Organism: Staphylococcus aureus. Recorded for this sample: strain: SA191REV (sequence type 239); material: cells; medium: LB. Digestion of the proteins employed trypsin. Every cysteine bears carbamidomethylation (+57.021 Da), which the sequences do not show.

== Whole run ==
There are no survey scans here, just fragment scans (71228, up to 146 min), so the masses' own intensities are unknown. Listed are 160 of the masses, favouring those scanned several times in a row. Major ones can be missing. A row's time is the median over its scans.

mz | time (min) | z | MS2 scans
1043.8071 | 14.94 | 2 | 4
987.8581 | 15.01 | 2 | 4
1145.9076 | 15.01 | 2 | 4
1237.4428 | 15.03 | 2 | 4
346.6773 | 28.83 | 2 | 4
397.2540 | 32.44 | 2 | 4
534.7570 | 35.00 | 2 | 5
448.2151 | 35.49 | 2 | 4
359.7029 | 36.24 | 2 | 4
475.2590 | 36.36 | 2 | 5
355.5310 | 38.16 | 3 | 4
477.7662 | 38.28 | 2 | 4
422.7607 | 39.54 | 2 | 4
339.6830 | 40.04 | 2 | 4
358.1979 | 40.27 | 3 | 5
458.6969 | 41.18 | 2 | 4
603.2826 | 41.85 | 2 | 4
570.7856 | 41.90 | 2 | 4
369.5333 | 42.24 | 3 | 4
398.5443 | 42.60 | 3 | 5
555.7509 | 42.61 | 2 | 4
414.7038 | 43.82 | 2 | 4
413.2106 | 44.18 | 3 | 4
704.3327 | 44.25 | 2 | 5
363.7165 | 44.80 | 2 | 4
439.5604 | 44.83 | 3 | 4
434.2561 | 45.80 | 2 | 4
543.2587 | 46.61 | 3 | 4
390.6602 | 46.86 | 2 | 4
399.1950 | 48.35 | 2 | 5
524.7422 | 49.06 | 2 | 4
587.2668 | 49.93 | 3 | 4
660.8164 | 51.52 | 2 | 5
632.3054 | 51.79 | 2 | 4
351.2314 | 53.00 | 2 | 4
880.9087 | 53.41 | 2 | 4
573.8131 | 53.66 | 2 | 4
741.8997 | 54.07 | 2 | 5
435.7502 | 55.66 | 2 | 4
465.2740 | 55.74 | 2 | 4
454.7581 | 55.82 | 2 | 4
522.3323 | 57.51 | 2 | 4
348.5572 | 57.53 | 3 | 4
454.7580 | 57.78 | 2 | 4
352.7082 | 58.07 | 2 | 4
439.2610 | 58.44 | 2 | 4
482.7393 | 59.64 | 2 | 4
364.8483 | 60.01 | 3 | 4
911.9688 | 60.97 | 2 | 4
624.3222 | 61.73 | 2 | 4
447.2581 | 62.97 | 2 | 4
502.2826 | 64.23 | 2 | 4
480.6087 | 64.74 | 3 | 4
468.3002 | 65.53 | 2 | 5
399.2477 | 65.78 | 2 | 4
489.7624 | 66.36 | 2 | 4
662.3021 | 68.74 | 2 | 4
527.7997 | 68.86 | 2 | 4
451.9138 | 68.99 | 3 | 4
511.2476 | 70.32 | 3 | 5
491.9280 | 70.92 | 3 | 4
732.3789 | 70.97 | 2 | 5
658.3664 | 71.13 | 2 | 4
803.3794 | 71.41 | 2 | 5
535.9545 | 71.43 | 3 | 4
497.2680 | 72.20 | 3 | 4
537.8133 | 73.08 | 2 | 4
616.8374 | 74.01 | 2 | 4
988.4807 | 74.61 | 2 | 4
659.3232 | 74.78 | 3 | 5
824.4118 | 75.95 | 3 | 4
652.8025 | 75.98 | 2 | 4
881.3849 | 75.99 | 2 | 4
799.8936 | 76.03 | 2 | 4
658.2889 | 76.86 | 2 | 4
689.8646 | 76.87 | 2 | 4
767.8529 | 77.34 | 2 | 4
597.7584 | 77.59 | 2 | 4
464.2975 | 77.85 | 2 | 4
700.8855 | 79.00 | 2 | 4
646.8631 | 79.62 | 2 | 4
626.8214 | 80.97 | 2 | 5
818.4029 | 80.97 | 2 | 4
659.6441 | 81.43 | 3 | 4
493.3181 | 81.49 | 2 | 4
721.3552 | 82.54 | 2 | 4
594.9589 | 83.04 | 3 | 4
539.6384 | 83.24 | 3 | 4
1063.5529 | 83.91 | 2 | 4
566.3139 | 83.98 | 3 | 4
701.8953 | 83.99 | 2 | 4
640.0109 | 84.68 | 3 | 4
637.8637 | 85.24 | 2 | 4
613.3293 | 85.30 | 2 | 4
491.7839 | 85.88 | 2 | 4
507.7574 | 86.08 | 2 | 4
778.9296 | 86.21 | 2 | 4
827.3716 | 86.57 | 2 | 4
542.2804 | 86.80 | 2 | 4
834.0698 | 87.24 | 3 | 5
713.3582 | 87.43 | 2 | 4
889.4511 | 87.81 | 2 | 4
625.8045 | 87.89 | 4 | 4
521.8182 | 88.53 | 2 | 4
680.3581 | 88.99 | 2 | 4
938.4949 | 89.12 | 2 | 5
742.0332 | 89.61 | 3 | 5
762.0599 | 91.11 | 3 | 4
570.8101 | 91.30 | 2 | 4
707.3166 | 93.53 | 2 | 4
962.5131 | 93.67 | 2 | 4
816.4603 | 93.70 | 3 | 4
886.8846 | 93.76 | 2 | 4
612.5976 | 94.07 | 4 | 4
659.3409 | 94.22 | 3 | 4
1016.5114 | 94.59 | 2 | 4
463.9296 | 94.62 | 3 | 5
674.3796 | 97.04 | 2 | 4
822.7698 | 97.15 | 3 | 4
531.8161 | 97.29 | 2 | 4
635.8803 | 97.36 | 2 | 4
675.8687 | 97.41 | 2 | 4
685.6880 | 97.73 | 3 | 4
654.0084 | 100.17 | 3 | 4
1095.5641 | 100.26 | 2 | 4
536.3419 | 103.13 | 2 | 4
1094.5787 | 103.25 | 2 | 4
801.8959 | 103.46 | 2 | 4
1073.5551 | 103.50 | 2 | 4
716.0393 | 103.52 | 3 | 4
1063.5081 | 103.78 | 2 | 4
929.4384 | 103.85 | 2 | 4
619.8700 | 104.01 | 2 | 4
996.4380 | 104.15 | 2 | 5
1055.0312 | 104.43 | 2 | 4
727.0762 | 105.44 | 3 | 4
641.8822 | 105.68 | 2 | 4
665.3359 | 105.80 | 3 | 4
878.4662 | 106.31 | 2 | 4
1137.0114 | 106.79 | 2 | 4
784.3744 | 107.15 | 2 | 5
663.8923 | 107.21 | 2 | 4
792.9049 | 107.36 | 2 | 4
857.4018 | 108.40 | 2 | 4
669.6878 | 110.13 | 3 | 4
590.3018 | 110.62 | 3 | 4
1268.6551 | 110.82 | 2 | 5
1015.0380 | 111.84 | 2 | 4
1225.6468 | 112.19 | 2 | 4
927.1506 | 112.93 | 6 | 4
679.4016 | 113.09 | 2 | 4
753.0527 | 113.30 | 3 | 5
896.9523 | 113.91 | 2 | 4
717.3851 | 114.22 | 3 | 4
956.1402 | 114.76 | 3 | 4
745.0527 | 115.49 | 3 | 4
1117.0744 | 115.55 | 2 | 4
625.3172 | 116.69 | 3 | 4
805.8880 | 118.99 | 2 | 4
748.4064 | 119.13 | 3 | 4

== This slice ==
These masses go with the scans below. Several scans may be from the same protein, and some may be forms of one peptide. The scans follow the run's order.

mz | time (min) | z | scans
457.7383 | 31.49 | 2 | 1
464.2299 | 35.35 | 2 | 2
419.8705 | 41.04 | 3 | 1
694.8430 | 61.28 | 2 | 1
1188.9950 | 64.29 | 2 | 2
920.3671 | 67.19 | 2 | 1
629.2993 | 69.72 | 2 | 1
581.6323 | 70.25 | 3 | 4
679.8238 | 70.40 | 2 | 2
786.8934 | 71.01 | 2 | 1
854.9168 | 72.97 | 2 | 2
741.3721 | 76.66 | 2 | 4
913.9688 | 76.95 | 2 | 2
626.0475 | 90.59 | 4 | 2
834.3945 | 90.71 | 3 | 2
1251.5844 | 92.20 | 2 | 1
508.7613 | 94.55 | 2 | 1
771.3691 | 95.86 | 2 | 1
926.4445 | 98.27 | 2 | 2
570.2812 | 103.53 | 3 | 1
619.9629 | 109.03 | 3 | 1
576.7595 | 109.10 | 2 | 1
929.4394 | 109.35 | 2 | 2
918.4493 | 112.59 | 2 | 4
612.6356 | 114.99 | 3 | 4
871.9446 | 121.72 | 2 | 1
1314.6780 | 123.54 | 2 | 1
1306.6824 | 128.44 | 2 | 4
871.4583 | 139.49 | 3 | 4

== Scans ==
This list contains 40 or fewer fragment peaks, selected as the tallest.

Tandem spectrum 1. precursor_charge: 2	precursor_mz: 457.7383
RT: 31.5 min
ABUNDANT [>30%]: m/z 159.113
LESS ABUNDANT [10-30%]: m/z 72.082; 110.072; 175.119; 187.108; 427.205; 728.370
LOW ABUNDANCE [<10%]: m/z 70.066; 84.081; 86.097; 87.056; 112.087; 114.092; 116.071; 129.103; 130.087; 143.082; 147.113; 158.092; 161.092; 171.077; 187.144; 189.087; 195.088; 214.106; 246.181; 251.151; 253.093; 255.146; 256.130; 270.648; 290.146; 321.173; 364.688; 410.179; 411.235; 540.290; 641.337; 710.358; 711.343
Possible identities:
1. SVSTLHDR, probability 99%
Source protein: Elongation factor G (fusA, P68790)
Annotated peaks: 72.082 Imm-V, 86.097 Imm-L/I, 110.072 Imm-H, 112.087 Imm-R-NH3, 158.092 y1-NH3, 159.113 a2, 161.092 internal ST-CO, 171.077 internal ST-H2O, 175.119 y1, 187.108 b2, 189.087 internal ST, 251.151 internal LH, 253.093 internal HD, 256.130 b3-H2O, 270.648 y4^2+, 290.146 y2, 321.173 y5^2+, 364.688 y6^2+, 410.179 y3-NH3, 427.205 y3, 540.290 y4, 641.337 y5, 710.358 y6-H2O, 711.343 y6-NH3, 728.370 y6

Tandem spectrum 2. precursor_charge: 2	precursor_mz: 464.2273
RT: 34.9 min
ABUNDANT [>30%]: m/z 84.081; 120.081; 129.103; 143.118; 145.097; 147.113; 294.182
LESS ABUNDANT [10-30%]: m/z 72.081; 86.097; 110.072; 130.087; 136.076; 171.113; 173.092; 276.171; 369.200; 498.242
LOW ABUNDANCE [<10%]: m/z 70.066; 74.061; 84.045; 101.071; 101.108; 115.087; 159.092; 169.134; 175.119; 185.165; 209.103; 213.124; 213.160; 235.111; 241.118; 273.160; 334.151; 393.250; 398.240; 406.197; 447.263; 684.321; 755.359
Possible identities:
1. TAAWEGHR, probability 80%
2. other, probability 20%
Source protein: Elongation factor G (fusA, P68790), if the peptide is right
Annotated peaks: 74.061 a1, 84.045 Imm-E-H2O, 110.072 Imm-H, 145.097 a2, 159.092 Imm-W, 173.092 b2, 175.119 y1, 334.151 y5-NH3^2+, 369.200 y3, 498.242 y4, 684.321 y5, 755.359 y6

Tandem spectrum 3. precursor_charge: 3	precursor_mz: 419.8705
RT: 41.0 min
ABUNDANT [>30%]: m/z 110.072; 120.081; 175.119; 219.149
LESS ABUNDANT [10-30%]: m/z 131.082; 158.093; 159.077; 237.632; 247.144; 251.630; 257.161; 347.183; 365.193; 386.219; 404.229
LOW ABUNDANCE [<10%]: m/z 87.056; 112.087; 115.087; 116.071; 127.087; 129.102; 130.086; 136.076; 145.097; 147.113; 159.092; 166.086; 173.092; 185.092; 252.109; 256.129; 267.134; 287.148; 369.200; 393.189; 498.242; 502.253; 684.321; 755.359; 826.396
Possible identities:
1. SAATTAAWEGHR, probability 99%
Source protein: Elongation factor G (fusA, P68790)
Annotated peaks: 110.072 Imm-H, 112.087 Imm-R-NH3, 131.082 a2, 145.097 internal AT-CO, 158.093 y1-NH3, 159.077 b2, 159.092 Imm-W, 173.092 internal AT, 175.119 y1, 369.200 y3, 498.242 y4, 684.321 y5, 755.359 y6, 826.396 y7

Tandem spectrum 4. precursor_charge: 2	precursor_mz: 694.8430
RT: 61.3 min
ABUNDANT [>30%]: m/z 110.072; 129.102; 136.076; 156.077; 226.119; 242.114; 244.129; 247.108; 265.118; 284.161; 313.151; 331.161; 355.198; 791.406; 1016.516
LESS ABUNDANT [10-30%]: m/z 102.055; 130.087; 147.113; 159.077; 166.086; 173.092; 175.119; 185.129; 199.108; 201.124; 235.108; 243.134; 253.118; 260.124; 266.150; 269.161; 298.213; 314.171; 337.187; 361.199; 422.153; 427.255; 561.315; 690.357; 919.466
Possible identities:
1. SGVEPQTETVWR, probability 99%
Source protein: Elongation factor G (fusA, P68790)
Annotated peaks: 102.055 Imm-E, 175.119 y1, 226.119 b3-H2O, 244.129 b3, 361.199 y2, 561.315 y4, 690.357 y5, 791.406 y6, 919.466 y7, 1016.516 y8

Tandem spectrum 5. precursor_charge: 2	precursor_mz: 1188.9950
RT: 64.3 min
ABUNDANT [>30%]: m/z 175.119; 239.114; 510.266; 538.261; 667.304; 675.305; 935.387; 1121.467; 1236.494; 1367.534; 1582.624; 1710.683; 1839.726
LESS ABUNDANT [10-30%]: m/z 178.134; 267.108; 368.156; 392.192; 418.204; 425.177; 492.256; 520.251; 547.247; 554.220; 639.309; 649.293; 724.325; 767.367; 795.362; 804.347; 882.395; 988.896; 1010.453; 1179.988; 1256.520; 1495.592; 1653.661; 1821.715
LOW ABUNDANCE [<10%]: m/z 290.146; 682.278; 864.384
Possible identities:
1. IGETHEGASQMDWMEQEQDR, probability 99%
Source protein: Elongation factor G (fusA, P68790)
Annotated peaks: 175.119 y1, 239.114 internal TH, 267.108 internal HE, 290.146 y2, 368.156 internal ETH, 418.204 y3, 425.177 internal GETH, 510.266 a5, 520.251 b5-H2O, 538.261 b5, 547.247 y4, 639.309 a6, 649.293 b6-H2O, 667.304 b6, 675.305 y5, 724.325 b7, 767.367 a8, 795.362 b8, 804.347 y6, 864.384 b9-H2O, 882.395 b9, 935.387 y7, 988.896 y16^2+, 1010.453 b10, 1121.467 y8, 1179.988 parent-H2O^2+, 1236.494 y9, 1256.520 b12, 1367.534 y10, 1495.592 y11, 1582.624 y12, 1653.661 y13, 1710.683 y14, 1821.715 y15-H2O, 1839.726 y15

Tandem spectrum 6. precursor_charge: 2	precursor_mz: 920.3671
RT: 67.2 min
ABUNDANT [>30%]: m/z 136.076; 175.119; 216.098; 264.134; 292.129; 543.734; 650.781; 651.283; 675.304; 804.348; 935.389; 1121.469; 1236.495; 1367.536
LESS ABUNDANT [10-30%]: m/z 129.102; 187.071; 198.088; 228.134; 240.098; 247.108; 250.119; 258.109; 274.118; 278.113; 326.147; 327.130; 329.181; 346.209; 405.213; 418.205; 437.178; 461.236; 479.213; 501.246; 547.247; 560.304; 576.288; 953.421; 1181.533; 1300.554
Against scan 5, the neutral mass is about 537.26 Da lighter. Shared peaks include scan 5's y3, y4, y5, y6, y7, y8, y9 and y10. Moved by the same mass: scan 5's b7 to 187.071 (b2 here), b8 to 258.109 (b3 here).
Possible identities:
1. EGASQMDWMEQEQDR, probability 99%
Source protein: Elongation factor G (fusA, P68790)
Annotated peaks: 175.119 y1, 187.071 b2, 198.088 internal GAS-H2O, 216.098 internal GAS, 240.098 b3-H2O, 258.109 b3, 327.130 b4-H2O, 418.205 y3, 547.247 y4, 675.304 y5, 804.348 y6, 935.389 y7, 1121.469 y8, 1236.495 y9, 1367.536 y10

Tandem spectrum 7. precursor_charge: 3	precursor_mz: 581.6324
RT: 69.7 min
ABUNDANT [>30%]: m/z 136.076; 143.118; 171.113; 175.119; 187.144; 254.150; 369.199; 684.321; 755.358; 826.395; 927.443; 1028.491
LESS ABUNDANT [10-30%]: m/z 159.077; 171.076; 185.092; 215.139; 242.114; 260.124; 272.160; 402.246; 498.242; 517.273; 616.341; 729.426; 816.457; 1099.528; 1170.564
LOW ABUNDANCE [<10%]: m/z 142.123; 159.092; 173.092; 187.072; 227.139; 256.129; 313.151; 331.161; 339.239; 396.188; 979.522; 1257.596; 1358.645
Compared with scan 3, this peptide measures about 485.29 Da heavier. The peaks in common include that scan's y1, y3, y4, y5, y6 and y7.
Possible identities:
1. GITITSAATTAAWEGHR, probability 99%
Source protein: Elongation factor G (fusA, P68790)
Annotated peaks: 143.118 a2, 159.077 internal SA, 159.092 Imm-W, 171.113 b2, 173.092 internal AT, 175.119 y1, 187.072 internal EG, 187.144 internal IT-CO, 215.139 internal IT, 242.114 internal TSA-H2O, 254.150 b3-H2O, 260.124 internal TSA, 272.160 b3, 331.161 internal TSAA, 369.199 y3, 498.242 y4, 684.321 y5, 755.358 y6, 826.395 y7, 927.443 y8, 1028.491 y9, 1099.528 y10, 1170.564 y11, 1257.596 y12, 1358.645 y13

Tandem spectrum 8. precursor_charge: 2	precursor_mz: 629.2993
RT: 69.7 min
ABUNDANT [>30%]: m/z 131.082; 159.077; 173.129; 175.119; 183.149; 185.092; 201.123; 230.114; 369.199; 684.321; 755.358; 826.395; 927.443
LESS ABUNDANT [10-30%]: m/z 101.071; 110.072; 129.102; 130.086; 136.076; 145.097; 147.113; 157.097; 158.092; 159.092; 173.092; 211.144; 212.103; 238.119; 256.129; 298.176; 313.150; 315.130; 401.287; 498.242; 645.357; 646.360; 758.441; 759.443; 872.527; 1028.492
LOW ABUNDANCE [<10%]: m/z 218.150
The same neutral mass as scan 3, at another charge, but 29 min later. Shared peaks include scan 3's b2, y1, y3, y4, y5, y6 and y7.
Possible identities:
1. SAATTAAWEGHR, probability 99%
Source protein: Elongation factor G (fusA, P68790)
Annotated peaks: 110.072 Imm-H, 131.082 a2, 145.097 internal AT-CO, 158.092 y1-NH3, 159.077 b2, 159.092 Imm-W, 173.092 internal AT, 175.119 y1, 212.103 b3-H2O, 230.114 b3, 313.150 b4-H2O, 369.199 y3, 498.242 y4, 684.321 y5, 755.358 y6, 826.395 y7, 927.443 y8, 1028.492 y9

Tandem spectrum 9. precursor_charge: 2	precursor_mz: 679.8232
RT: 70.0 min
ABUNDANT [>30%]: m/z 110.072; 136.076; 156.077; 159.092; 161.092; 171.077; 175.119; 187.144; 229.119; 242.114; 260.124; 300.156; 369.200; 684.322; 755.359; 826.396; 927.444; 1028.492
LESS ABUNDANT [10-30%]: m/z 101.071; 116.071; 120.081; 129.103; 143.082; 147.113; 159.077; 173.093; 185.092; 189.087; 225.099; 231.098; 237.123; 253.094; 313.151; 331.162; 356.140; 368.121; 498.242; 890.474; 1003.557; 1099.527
Compared with scan 3, this peptide measures about 101.04 Da heavier. Shared peaks include that scan's y1, y3, y4, y5, y6 and y7. Moved by the same mass: that scan's b2 to 260.124 (b3 here).
Possible identities:
1. TSAATTAAWEGHR, probability 99%
Source protein: Elongation factor G (fusA, P68790)
Annotated peaks: 110.072 Imm-H, 143.082 internal AA, 159.077 internal SA, 159.092 Imm-W, 161.092 a2, 171.077 b2-H2O, 173.093 internal AT, 175.119 y1, 189.087 b2, 242.114 b3-H2O, 260.124 b3, 313.151 b4-H2O, 331.162 b4, 369.200 y3, 498.242 y4, 684.322 y5, 755.359 y6, 826.396 y7, 927.444 y8, 1028.492 y9, 1099.527 y10

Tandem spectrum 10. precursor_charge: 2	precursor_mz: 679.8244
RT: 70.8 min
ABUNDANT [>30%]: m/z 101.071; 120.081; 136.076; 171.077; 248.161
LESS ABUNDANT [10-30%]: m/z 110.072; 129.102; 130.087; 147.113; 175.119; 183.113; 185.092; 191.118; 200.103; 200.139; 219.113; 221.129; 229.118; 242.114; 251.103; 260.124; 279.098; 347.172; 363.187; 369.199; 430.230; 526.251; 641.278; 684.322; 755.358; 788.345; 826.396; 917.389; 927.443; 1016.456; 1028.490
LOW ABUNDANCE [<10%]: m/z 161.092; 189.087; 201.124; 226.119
Same precursor as scan 9. Recurring here: that scan's b3, y1, y3, y5, y6, y7, y8 and y9.
Possible identities:
1. TSAATTAAWEGHR, probability 99%
Source protein: Elongation factor G (fusA, P68790)
Annotated peaks: 110.072 Imm-H, 161.092 a2, 171.077 b2-H2O, 175.119 y1, 189.087 b2, 242.114 b3-H2O, 260.124 b3, 369.199 y3, 684.322 y5, 755.358 y6, 826.396 y7, 927.443 y8, 1028.490 y9

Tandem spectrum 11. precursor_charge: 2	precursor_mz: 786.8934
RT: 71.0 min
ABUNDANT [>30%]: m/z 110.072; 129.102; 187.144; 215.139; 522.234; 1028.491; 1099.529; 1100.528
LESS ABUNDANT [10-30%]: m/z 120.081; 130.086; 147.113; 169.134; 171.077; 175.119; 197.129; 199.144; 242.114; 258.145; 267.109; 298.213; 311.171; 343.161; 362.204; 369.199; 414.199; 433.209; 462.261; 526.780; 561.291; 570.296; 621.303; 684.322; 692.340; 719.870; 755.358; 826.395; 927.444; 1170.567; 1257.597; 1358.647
Compared with scan 7, the neutral mass is about 170.10 Da lighter. The peaks in common include scan 7's y6, y7, y8, y9, y10, y11, y12 and y13.
Possible identities:
1. TITSAATTAAWEGHR, probability 99%
Source protein: Elongation factor G (fusA, P68790)
Annotated peaks: 110.072 Imm-H, 175.119 y1, 187.144 a2, 197.129 b2-H2O, 215.139 b2, 369.199 y3, 684.322 y5, 755.358 y6, 826.395 y7, 927.444 y8, 1028.491 y9, 1099.529 y10, 1100.528 y10 isotope, 1170.567 y11, 1257.597 y12, 1358.647 y13

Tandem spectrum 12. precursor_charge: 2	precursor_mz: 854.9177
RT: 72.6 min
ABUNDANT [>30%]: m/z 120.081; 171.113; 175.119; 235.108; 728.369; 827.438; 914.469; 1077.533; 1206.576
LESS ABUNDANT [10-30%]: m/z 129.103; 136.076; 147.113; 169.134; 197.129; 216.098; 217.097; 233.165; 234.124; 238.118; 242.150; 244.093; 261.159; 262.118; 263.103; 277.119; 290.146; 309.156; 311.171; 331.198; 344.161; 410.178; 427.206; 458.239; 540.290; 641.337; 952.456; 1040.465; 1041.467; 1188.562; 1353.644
Against scan 1, this peptide measures about 794.36 Da heavier. The peaks in common include that scan's y1, y2, y3, y4, y5 and y6.
Possible identities:
1. LGANFEYSVSTLHDR, probability 99%
Source protein: Elongation factor G (fusA, P68790)
Annotated peaks: 120.081 Imm-F, 136.076 Imm-Y, 171.113 b2, 175.119 y1, 234.124 internal NF-CO, 242.150 b3, 262.118 internal NF, 277.119 internal FE, 290.146 y2, 410.178 y3-NH3, 427.206 y3, 540.290 y4, 641.337 y5, 728.369 y6, 827.438 y7, 914.469 y8, 1077.533 y9, 1188.562 y10-H2O, 1206.576 y10, 1353.644 y11

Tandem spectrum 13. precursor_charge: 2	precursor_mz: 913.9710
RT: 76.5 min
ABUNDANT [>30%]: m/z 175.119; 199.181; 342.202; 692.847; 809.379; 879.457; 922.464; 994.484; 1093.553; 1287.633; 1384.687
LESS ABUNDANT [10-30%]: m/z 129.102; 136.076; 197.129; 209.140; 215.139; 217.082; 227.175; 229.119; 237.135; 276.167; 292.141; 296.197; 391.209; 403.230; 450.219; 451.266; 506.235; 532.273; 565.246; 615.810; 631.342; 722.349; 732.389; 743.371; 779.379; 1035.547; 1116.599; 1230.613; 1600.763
Possible identities:
1. IIDTPGHVDFTVEVER, probability 99%
Source protein: Elongation factor G (fusA, P68790)
Annotated peaks: 175.119 y1, 199.181 a2, 209.140 internal HV-CO, 217.082 internal DT, 227.175 b2, 229.119 internal ID, 237.135 internal HV, 292.141 internal PGH, 342.202 b3, 391.209 internal PGHV, 403.230 y3, 506.235 internal PGHVD, 532.273 y4, 615.810 y10^2+, 631.342 y5, 692.847 y12^2+, 732.389 y6, 743.371 y13^2+, 879.457 y7, 994.484 y8, 1093.553 y9, 1230.613 y10, 1287.633 y11, 1384.687 y12, 1600.763 y14

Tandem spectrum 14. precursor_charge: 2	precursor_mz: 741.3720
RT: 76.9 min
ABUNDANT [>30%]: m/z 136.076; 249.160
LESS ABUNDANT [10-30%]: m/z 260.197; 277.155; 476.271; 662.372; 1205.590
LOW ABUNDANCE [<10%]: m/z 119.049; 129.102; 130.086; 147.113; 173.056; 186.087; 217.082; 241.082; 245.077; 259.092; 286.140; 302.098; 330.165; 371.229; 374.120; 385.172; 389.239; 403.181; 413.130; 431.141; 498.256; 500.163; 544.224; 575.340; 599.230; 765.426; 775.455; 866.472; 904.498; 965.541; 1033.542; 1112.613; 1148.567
Possible identities:
1. YLGDEEISVSELK, probability 99%
Source protein: Elongation factor G (fusA, P68790)
Annotated peaks: 129.102 y1-H2O, 130.086 y1-NH3, 136.076 Imm-Y, 147.113 y1, 173.056 internal GD, 217.082 internal SE, 241.082 internal EE-H2O, 245.077 internal DE, 249.160 a2, 259.092 internal EE, 260.197 y2, 277.155 b2, 286.140 internal LGD, 302.098 internal GDE, 330.165 internal EIS, 371.229 y3-H2O, 374.120 internal DEE, 389.239 y3, 403.181 internal SVSE, 431.141 internal GDEE, 476.271 y4, 575.340 y5, 662.372 y6, 775.455 y7, 904.498 y8, 1033.542 y9, 1148.567 y10, 1205.590 y11

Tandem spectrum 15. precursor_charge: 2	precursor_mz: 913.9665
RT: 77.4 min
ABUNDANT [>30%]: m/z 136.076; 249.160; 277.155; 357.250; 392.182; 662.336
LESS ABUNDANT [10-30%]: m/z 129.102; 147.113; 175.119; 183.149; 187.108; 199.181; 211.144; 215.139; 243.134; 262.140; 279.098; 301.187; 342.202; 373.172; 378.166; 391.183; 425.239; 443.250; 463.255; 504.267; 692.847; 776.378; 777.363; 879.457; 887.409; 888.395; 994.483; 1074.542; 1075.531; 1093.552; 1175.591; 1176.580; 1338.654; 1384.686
The same precursor as scan 13. The peaks in common include scan 13's b3, y1, y7, y8, y9, y12 and y12^2+.
Possible identities:
1. IIDTPGHVDFTVEVER, probability 90%
Source protein: Elongation factor G (fusA, P68790)
Annotated peaks: 175.119 y1, 199.181 a2, 342.202 b3, 425.239 b4-H2O, 443.250 b4, 692.847 y12^2+, 879.457 y7, 994.483 y8, 1093.552 y9, 1384.686 y12

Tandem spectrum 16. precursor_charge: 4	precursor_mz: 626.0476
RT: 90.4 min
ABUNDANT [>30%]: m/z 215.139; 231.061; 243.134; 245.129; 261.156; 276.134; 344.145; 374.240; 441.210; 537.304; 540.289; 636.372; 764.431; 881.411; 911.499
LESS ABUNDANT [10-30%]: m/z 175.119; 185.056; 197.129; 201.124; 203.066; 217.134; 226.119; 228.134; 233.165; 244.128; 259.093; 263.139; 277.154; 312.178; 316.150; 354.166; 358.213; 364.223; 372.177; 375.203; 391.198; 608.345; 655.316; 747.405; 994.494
Possible identities:
1. YTNDLGTEIEEIEIPEDHLDR, probability 90%
Source protein: Elongation factor G (fusA, P68790)
Annotated peaks: 175.119 y1, 354.166 internal EIE-H2O, 372.177 internal EIE, 441.210 y7^2+, 540.289 y4, 655.316 y5, 881.411 y7, 994.494 y8

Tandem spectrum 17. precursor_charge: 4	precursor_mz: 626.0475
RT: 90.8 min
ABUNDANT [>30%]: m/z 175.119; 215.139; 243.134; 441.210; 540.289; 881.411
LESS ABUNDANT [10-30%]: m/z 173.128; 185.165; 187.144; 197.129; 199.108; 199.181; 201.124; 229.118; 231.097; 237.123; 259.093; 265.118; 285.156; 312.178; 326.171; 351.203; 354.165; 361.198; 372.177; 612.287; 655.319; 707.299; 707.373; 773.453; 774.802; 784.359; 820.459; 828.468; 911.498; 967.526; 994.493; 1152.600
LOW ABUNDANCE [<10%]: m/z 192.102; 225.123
The same precursor as scan 16 and at about the same time. The peaks in common include scan 16's y1, y4, y5, y7, y7^2+ and y8.
Possible identities:
1. YTNDLGTEIEEIEIPEDHLDR, probability 90%
Source protein: Elongation factor G (fusA, P68790)
Annotated peaks: 175.119 y1, 237.123 a2, 265.118 b2, 354.165 internal EIE-H2O, 372.177 internal EIE, 441.210 y7^2+, 540.289 y4, 655.319 y5, 707.299 internal PEDHLD, 784.359 y6, 881.411 y7, 994.493 y8

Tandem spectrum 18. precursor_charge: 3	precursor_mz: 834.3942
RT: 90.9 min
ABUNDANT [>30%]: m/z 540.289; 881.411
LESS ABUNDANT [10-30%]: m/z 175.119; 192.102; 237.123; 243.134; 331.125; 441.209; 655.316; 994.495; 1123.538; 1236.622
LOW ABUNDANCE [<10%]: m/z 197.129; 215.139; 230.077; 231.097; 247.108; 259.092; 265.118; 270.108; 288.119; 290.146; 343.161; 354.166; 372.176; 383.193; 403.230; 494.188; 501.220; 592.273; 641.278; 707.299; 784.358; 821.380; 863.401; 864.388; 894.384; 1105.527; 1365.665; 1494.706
The same neutral mass as scan 17, in a different charge state and at about the same time. Recurring here: that scan's b2, y1, y4, y5, y6, y7, y7^2+ and y8.
Possible identities:
1. YTNDLGTEIEEIEIPEDHLDR, probability 99%
Source protein: Elongation factor G (fusA, P68790)
Annotated peaks: 175.119 y1, 215.139 internal EI-CO, 230.077 internal ND, 231.097 internal TE, 237.123 a2, 243.134 internal EI, 247.108 b2-H2O, 259.092 internal EE, 265.118 b2, 270.108 internal GTE-H2O, 288.119 internal GTE, 290.146 y2, 331.125 internal TND, 343.161 internal NDL, 354.166 internal EIE-H2O, 372.176 internal EIE, 403.230 y3, 441.209 y7^2+, 494.188 b4, 501.220 internal EIEE, 540.289 y4, 592.273 internal PEDHL, 655.316 y5, 707.299 internal PEDHLD, 784.358 y6, 863.401 y7-H2O, 864.388 y7-NH3, 881.411 y7, 894.384 b8, 994.495 y8, 1105.527 y9-H2O, 1123.538 y9, 1236.622 y10, 1365.665 y11, 1494.706 y12

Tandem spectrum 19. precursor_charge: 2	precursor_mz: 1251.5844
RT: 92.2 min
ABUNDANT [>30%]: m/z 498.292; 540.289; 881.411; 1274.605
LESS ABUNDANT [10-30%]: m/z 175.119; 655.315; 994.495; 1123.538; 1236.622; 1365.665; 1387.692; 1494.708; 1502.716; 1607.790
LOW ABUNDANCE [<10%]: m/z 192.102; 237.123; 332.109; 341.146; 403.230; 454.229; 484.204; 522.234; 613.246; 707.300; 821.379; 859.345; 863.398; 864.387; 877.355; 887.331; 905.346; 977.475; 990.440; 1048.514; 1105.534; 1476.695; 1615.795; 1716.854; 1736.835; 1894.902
Against scan 16, the neutral mass is about 0.99 Da heavier. The peaks in common include that scan's y1, y4, y5, y7 and y8.
Possible identities:
1. YTN[+0.9840]DLGTEIEEIEIPEDHLDR, probability 55%
2. YTNDLGTEIEEIEIPEDHLDR selected as M+1, probability 40%
Deamidation and a 13C precursor both add about 1 Da.
Source protein: Elongation factor G (fusA, P68790)
Annotated peaks for the first candidate: 175.119 y1, 237.123 a2, 332.109 internal TN[+0.9840]D, 403.230 y3, 540.289 y4, 655.315 y5, 707.300 internal PEDHLD, 863.398 y7-H2O, 864.387 y7-NH3, 877.355 b8-H2O, 881.411 y7, 977.475 y8-NH3, 990.440 b9-H2O, 994.495 y8, 1105.534 y9-H2O, 1123.538 y9, 1236.622 y10, 1365.665 y11, 1476.695 y12-H2O, 1494.708 y12, 1607.790 y13, 1736.835 y14, 1894.902 y16

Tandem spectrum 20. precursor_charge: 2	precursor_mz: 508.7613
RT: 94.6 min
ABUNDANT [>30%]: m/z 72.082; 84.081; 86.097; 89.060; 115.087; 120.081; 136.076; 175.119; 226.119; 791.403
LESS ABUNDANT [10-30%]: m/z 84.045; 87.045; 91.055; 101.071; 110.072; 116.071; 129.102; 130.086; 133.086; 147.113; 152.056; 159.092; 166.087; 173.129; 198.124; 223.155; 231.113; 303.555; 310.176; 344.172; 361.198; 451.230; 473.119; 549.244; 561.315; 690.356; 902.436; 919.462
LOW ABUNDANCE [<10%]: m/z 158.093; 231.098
Relative to scan 4, this peptide measures about 372.16 Da lighter. Recurring here: scan 4's y1, y2, y4, y5, y6 and y7.
Possible identities:
1. PQTETVWR, probability 99%
Source protein: Elongation factor G (fusA, P68790)
Annotated peaks: 72.082 Imm-V, 84.045 Imm-E-H2O, 101.071 Imm-Q, 158.093 y1-NH3, 159.092 Imm-W, 175.119 y1, 198.124 a2, 226.119 b2, 344.172 y2-NH3, 361.198 y2, 451.230 y7-H2O^2+, 561.315 y4, 690.356 y5, 791.403 y6, 902.436 y7-NH3, 919.462 y7

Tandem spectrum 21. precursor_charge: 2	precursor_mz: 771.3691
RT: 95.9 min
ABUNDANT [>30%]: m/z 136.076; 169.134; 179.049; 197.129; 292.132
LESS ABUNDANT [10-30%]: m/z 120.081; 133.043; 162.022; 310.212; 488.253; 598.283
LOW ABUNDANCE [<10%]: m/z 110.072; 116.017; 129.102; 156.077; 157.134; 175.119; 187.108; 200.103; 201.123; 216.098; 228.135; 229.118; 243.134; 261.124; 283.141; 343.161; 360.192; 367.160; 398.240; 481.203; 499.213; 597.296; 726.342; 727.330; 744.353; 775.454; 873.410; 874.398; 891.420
Possible identities:
1. QATTNVEFYPVLC, probability 99%
Source protein: Elongation factor G (fusA, P68790)
Annotated peaks: 120.081 Imm-F, 133.043 Imm-C(cam), 136.076 Imm-Y, 169.134 internal PV-CO, 179.049 y1, 197.129 internal PV, 200.103 b2, 201.123 internal VE-CO, 216.098 internal TN, 229.118 internal VE, 261.124 internal YP, 283.141 b3-H2O, 292.132 y2, 310.212 internal PVL, 343.161 internal NVE, 360.192 internal YPV, 488.253 y4, 499.213 b5-NH3, 597.296 b6-H2O, 598.283 b6-NH3, 726.342 b7-H2O, 727.330 b7-NH3, 744.353 b7, 873.410 b8-H2O, 874.398 b8-NH3, 891.420 b8

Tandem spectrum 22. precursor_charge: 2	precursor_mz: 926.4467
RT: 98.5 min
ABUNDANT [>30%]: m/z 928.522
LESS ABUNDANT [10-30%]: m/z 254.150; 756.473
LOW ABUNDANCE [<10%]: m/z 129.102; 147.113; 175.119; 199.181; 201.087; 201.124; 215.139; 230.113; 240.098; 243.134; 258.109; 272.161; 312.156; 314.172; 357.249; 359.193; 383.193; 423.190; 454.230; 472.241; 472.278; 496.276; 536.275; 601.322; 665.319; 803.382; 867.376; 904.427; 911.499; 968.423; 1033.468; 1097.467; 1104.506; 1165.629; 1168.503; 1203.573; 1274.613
Possible identities:
1. ASLIEAVAETSDELM[+15.9949]EK, probability 99%
Source protein: Elongation factor G (fusA, P68790)
Annotated peaks: 129.102 y1-H2O, 147.113 y1, 254.150 b3-H2O, 272.161 b3, 359.193 y3-CH4SO, 423.190 y3, 472.278 y4-CH4SO, 496.276 b5-H2O, 536.275 y4, 601.322 y5-CH4SO, 665.319 y5, 803.382 y7-CH4SO, 867.376 y7, 904.427 y8-CH4SO, 968.423 y8, 1033.468 y9-CH4SO, 1097.467 y9, 1104.506 y10-CH4SO, 1168.503 y10, 1203.573 y11-CH4SO, 1274.613 y12-CH4SO

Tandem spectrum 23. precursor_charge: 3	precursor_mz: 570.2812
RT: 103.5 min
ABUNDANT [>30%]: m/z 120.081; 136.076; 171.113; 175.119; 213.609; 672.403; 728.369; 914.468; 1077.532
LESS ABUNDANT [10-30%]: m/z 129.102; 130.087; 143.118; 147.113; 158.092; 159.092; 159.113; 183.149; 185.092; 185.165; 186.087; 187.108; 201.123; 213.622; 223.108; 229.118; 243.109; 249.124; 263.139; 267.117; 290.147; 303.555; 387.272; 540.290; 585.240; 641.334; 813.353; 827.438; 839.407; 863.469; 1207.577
The same neutral mass as scan 12, in a different charge state, but 31 min later. Recurring here: that scan's y1, y2, y4, y5, y6, y7, y8 and y9.
Possible identities:
1. LGANFEYSVSTLHDR, probability 99%
Source protein: Elongation factor G (fusA, P68790)
Annotated peaks: 120.081 Imm-F, 136.076 Imm-Y, 143.118 a2, 158.092 y1-NH3, 159.113 internal SV-CO, 171.113 b2, 175.119 y1, 186.087 internal AN, 187.108 internal SV, 243.109 internal GAN, 290.147 y2, 540.290 y4, 641.334 y5, 728.369 y6, 827.438 y7, 914.468 y8, 1077.532 y9

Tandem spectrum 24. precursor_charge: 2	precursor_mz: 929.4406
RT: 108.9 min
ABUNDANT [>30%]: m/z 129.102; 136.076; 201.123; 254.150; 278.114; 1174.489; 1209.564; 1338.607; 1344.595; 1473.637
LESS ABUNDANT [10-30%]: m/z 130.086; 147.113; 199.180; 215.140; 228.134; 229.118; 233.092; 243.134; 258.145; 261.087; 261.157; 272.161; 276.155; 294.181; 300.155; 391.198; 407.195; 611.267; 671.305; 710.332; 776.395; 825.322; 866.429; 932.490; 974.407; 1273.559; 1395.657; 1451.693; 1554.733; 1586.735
Compared with scan 22, the neutral mass is about 5.99 Da heavier. The peaks in common include that scan's b3 and y1. Shifted by that mass: scan 22's y8 to 974.407, y10 to 1174.489.
Possible identities:
1. ASLIEAVAETSDELMEK + a sodium ion in place of a proton (+21.982 Da) (site open), probability 90%
Source protein: Elongation factor G (fusA, P68790)
Annotated peaks: 129.102 y1-H2O, 130.086 y1-NH3, 147.113 y1, 201.123 internal SL, 215.140 internal IE-CO, 243.134 internal IE, 254.150 b3-H2O, 258.145 y2-H2O, 272.161 b3, 276.155 y2, 300.155 internal EAV, 407.195 y3, 974.407 y8, 1174.489 y10, 1209.564 b12, 1273.559 y11, 1338.607 b13, 1344.595 y12, 1451.693 b14, 1473.637 y13, 1586.735 y14

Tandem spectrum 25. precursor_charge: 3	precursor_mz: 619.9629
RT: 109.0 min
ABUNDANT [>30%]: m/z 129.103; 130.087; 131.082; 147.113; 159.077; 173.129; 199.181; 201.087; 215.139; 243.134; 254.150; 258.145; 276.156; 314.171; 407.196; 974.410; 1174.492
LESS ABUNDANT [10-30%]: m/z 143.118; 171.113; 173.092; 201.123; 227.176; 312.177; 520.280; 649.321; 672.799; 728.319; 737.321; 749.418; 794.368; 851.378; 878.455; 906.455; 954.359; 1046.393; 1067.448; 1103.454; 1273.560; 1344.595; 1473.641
The same neutral mass as scan 24, in a different charge state and at about the same time. A modification may sit on another residue here, which would move the fragments between the two sites. Shared peaks include scan 24's y1, y2, y3, y10, y11, y12 and y13.
Possible identities:
1. ASLIEAVAETSDELMEK and a sodium ion in place of a proton (+21.982 Da), position not fixed by the fragments, probability 90%
Source protein: Elongation factor G (fusA, P68790)
Annotated peaks: 129.103 y1-H2O, 130.087 y1-NH3, 131.082 a2, 143.118 internal AV-CO, 147.113 y1, 159.077 b2, 171.113 internal AV, 173.092 internal EA-CO, 173.129 internal SL-CO, 199.181 internal LI-CO, 201.087 internal EA, 201.123 internal SL, 215.139 internal IE-CO, 227.176 internal LI, 243.134 internal IE, 254.150 b3-H2O, 258.145 y2-H2O, 276.156 y2, 314.171 internal IEA, 407.196 y3, 520.280 y4, 649.321 y5, 672.799 y12^2+, 728.319 y13-H2O^2+, 737.321 y13^2+, 851.378 y7, 878.455 a9, 906.455 b9, 1103.454 y9, 1174.492 y10, 1273.560 y11, 1344.595 y12, 1473.641 y13

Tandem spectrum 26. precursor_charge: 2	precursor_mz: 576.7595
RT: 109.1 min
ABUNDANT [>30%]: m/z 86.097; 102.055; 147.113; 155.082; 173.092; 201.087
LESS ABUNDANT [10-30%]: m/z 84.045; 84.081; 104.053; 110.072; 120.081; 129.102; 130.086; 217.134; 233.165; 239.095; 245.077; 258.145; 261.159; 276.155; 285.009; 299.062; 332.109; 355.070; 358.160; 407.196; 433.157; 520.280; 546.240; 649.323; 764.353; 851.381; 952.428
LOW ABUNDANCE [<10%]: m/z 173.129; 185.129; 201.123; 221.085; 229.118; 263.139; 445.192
Relative to scan 24, the neutral mass is about 705.36 Da lighter. Recurring here: scan 24's y1, y2 and y3.
Possible identities:
1. AETSDELMEK, probability 99%
Source protein: Elongation factor G (fusA, P68790)
Annotated peaks: 84.045 Imm-E-H2O, 84.081 Imm-K-NH3, 86.097 Imm-L/I, 102.055 Imm-E, 104.053 Imm-M, 129.102 y1-H2O, 130.086 y1-NH3, 147.113 y1, 173.092 a2, 201.087 b2, 245.077 internal DE, 258.145 y2-H2O, 276.155 y2, 332.109 internal SDE, 358.160 internal DEL, 407.196 y3, 433.157 internal ETSD, 445.192 internal SDEL, 520.280 y4, 649.323 y5, 764.353 y6, 851.381 y7, 952.428 y8

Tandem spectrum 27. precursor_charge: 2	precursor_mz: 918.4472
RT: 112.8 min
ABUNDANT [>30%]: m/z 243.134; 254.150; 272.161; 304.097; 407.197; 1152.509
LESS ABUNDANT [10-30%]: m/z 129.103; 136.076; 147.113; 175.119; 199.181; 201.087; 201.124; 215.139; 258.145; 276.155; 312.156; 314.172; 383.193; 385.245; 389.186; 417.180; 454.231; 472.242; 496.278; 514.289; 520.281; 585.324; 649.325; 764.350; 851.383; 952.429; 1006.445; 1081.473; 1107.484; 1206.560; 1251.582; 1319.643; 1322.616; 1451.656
Against scan 22, the neutral mass is about 16.00 Da lighter. Shared peaks include scan 22's b3 and y1. Shifted by that mass: that scan's y3 to 407.197, y4 to 520.281, y5 to 649.325, y7 to 851.383, y8 to 952.429.
Possible identities:
1. ASLIEAVAETSDELMEK, probability 99%
Source protein: Elongation factor G (fusA, P68790)
Annotated peaks: 129.103 y1-H2O, 147.113 y1, 201.087 internal EA, 201.124 internal SL, 215.139 internal IE-CO, 243.134 internal IE, 254.150 b3-H2O, 258.145 y2-H2O, 272.161 b3, 276.155 y2, 314.172 internal IEA, 385.245 b4, 389.186 y3-H2O, 407.197 y3, 496.278 b5-H2O, 514.289 b5, 520.281 y4, 585.324 b6, 649.325 y5, 764.350 y6, 851.383 y7, 952.429 y8, 1081.473 y9, 1152.509 y10, 1251.582 y11, 1322.616 y12, 1451.656 y13

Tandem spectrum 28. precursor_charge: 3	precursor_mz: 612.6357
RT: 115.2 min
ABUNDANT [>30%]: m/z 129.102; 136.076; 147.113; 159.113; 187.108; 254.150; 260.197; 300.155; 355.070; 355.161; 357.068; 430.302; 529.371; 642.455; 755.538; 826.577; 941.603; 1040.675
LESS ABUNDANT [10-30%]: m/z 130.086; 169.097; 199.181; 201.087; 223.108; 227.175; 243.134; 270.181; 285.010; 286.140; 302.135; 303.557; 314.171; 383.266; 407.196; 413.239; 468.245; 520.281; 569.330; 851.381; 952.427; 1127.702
The same neutral mass as scan 27, at another charge, but 2 min later. Shared peaks include scan 27's y1, y3, y4, y7 and y8.
Possible identities:
1. ASLIEAVAETSDELMEK, probability 90%
Source protein: Elongation factor G (fusA, P68790)
Annotated peaks: 129.102 y1-H2O, 130.086 y1-NH3, 147.113 y1, 254.150 b3-H2O, 407.196 y3, 520.281 y4, 851.381 y7, 952.427 y8

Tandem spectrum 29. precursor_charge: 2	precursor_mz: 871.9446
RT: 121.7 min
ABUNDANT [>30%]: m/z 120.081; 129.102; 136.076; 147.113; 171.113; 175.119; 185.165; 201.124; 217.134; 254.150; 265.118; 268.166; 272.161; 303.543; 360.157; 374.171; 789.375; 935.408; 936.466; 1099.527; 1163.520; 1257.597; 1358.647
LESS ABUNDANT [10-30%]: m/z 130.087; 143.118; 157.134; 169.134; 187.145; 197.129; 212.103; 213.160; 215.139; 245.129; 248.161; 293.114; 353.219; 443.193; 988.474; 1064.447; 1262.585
Same neutral mass as scan 7, in a different charge state, but 52 min later. Shared peaks include scan 7's b2, b3, y1, y10, y12 and y13.
Possible identities:
1. GITITSAATTAAWEGHR, probability 90%
Source protein: Elongation factor G (fusA, P68790)
Annotated peaks: 143.118 a2, 171.113 b2, 175.119 y1, 254.150 b3-H2O, 272.161 b3, 1099.527 y10, 1257.597 y12, 1358.647 y13

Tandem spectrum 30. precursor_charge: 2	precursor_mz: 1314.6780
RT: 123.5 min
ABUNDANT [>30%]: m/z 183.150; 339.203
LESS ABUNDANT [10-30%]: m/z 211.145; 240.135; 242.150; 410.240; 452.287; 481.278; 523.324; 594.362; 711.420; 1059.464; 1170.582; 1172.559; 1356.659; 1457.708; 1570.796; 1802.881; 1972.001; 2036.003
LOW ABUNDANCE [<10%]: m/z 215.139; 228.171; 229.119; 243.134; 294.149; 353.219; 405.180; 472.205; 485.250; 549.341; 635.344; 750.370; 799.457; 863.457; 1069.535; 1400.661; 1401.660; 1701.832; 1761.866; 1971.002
Possible identities:
1. AAPIQLPIGAEDEFEAIIDLVEM[+15.9949]K, probability 90%
Source protein: Elongation factor G (fusA, P68790)
Annotated peaks: 240.135 b3, 294.149 y2, 353.219 b4, 405.180 y3-H2O, 481.278 b5, 594.362 b6, 635.344 y5, 750.370 y6, 799.457 y7-CH4SO, 863.457 y7, 1971.002 y18-CH4SO

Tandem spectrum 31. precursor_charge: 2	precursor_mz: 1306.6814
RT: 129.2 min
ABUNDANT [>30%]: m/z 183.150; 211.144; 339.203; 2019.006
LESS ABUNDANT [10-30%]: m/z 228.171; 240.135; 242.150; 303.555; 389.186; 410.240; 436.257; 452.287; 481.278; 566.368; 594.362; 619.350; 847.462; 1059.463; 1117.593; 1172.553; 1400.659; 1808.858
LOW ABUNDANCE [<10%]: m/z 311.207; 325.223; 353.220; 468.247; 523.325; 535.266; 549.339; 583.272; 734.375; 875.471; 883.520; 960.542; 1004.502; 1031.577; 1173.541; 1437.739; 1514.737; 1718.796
Against scan 30, the neutral mass is about 15.99 Da lighter. Recurring here: that scan's b3, b4, b5 and b6. Shifted by that mass: scan 30's y5 to 619.350, y6 to 734.375, y7 to 847.462.
Possible identities:
1. AAPIQLPIGAEDEFEAIIDLVEMK, probability 90%
Source protein: Elongation factor G (fusA, P68790)
Annotated peaks: 240.135 b3, 242.150 internal IGA, 325.223 a4, 339.203 internal PIQ, 353.220 b4, 389.186 y3-H2O, 410.240 internal APIQ, 452.287 internal PIQL, 468.247 internal PIGAE, 481.278 b5, 549.339 internal PIQLP, 566.368 a6, 583.272 internal PIGAED, 594.362 b6, 619.350 y5, 734.375 y6, 847.462 y7, 960.542 y8, 1031.577 y9, 1808.858 y16, 2019.006 y18

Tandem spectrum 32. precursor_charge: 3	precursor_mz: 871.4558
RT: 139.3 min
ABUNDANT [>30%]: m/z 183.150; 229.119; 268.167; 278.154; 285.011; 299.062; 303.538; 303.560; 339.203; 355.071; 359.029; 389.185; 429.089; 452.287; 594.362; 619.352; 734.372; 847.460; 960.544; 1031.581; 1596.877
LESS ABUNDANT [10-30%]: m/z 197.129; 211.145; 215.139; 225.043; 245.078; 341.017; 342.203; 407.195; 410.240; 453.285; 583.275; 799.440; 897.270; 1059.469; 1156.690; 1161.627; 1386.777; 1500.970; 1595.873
Same neutral mass as scan 31, in a different charge state, but 10 min later. The peaks in common include scan 31's b6, y5, y6, y7, y8 and y9.
Possible identities:
1. AAPIQLPIGAEDEFEAIIDLVEMK, probability 90%
Source protein: Elongation factor G (fusA, P68790)
Annotated peaks: 268.167 internal PIG, 278.154 y2, 339.203 internal PIQ, 342.203 internal IID, 389.185 y3-H2O, 407.195 y3, 410.240 internal APIQ, 452.287 internal PIQL, 583.275 internal PIGAED, 594.362 b6, 619.352 y5, 734.372 y6, 847.460 y7, 960.544 y8, 1031.581 y9

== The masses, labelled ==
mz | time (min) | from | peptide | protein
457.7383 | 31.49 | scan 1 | SVSTLHDR | fusA
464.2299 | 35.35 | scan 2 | TAAWEGHR (uncertain) | fusA, if the peptide is right
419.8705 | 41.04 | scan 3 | SAATTAAWEGHR | fusA
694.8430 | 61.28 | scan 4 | SGVEPQTETVWR | fusA
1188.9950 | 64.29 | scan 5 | IGETHEGASQMDWMEQEQDR | fusA
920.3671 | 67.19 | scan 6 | EGASQMDWMEQEQDR | fusA
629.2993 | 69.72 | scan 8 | SAATTAAWEGHR | fusA
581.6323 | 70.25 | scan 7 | GITITSAATTAAWEGHR | fusA
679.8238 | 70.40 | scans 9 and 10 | TSAATTAAWEGHR | fusA
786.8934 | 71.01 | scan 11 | TITSAATTAAWEGHR | fusA
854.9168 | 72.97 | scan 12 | LGANFEYSVSTLHDR | fusA
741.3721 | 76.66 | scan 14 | YLGDEEISVSELK | fusA
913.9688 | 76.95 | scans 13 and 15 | IIDTPGHVDFTVEVER | fusA
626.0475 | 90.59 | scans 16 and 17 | YTNDLGTEIEEIEIPEDHLDR | fusA
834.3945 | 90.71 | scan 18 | YTNDLGTEIEEIEIPEDHLDR | fusA
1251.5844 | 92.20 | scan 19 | YTN[+0.9840]DLGTEIEEIEIPEDHLDR (uncertain) | fusA
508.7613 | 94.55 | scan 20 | PQTETVWR | fusA
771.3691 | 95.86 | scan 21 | QATTNVEFYPVLC | fusA
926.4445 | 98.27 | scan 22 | ASLIEAVAETSDELM[+15.9949]EK | fusA
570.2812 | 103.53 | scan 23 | LGANFEYSVSTLHDR | fusA
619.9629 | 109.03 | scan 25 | ASLIEAVAETSDELMEK and a sodium ion in place of a proton (+21.982 Da), position not fixed by the fragments | fusA
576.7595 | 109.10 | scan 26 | AETSDELMEK | fusA
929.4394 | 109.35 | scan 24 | ASLIEAVAETSDELMEK and a sodium ion in place of a proton (+21.982 Da), position not fixed by the fragments | fusA
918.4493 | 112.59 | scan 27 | ASLIEAVAETSDELMEK | fusA
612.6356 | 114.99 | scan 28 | ASLIEAVAETSDELMEK | fusA
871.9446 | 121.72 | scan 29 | GITITSAATTAAWEGHR | fusA
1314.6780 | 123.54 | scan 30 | AAPIQLPIGAEDEFEAIIDLVEM[+15.9949]K | fusA
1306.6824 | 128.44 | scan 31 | AAPIQLPIGAEDEFEAIIDLVEMK | fusA
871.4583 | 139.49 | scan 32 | AAPIQLPIGAEDEFEAIIDLVEMK | fusA

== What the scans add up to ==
- Scans 1, 3, 4, 5, 6, 7, 8, 9, 10, 11, 12, 13, 14, 15, 16, 17, 18, 19, 20, 21, 22, 23, 24, 25, 26, 27, 28, 29, 30, 31 and 32: 17 peptides of Elongation factor G (fusA, P68790). These scans cover residues 40-76, 79-94, 110-121, 140-154, 159-182, 186-206, 212-241 and 246-258 of its 693 residues. Scan 2 may belong here too.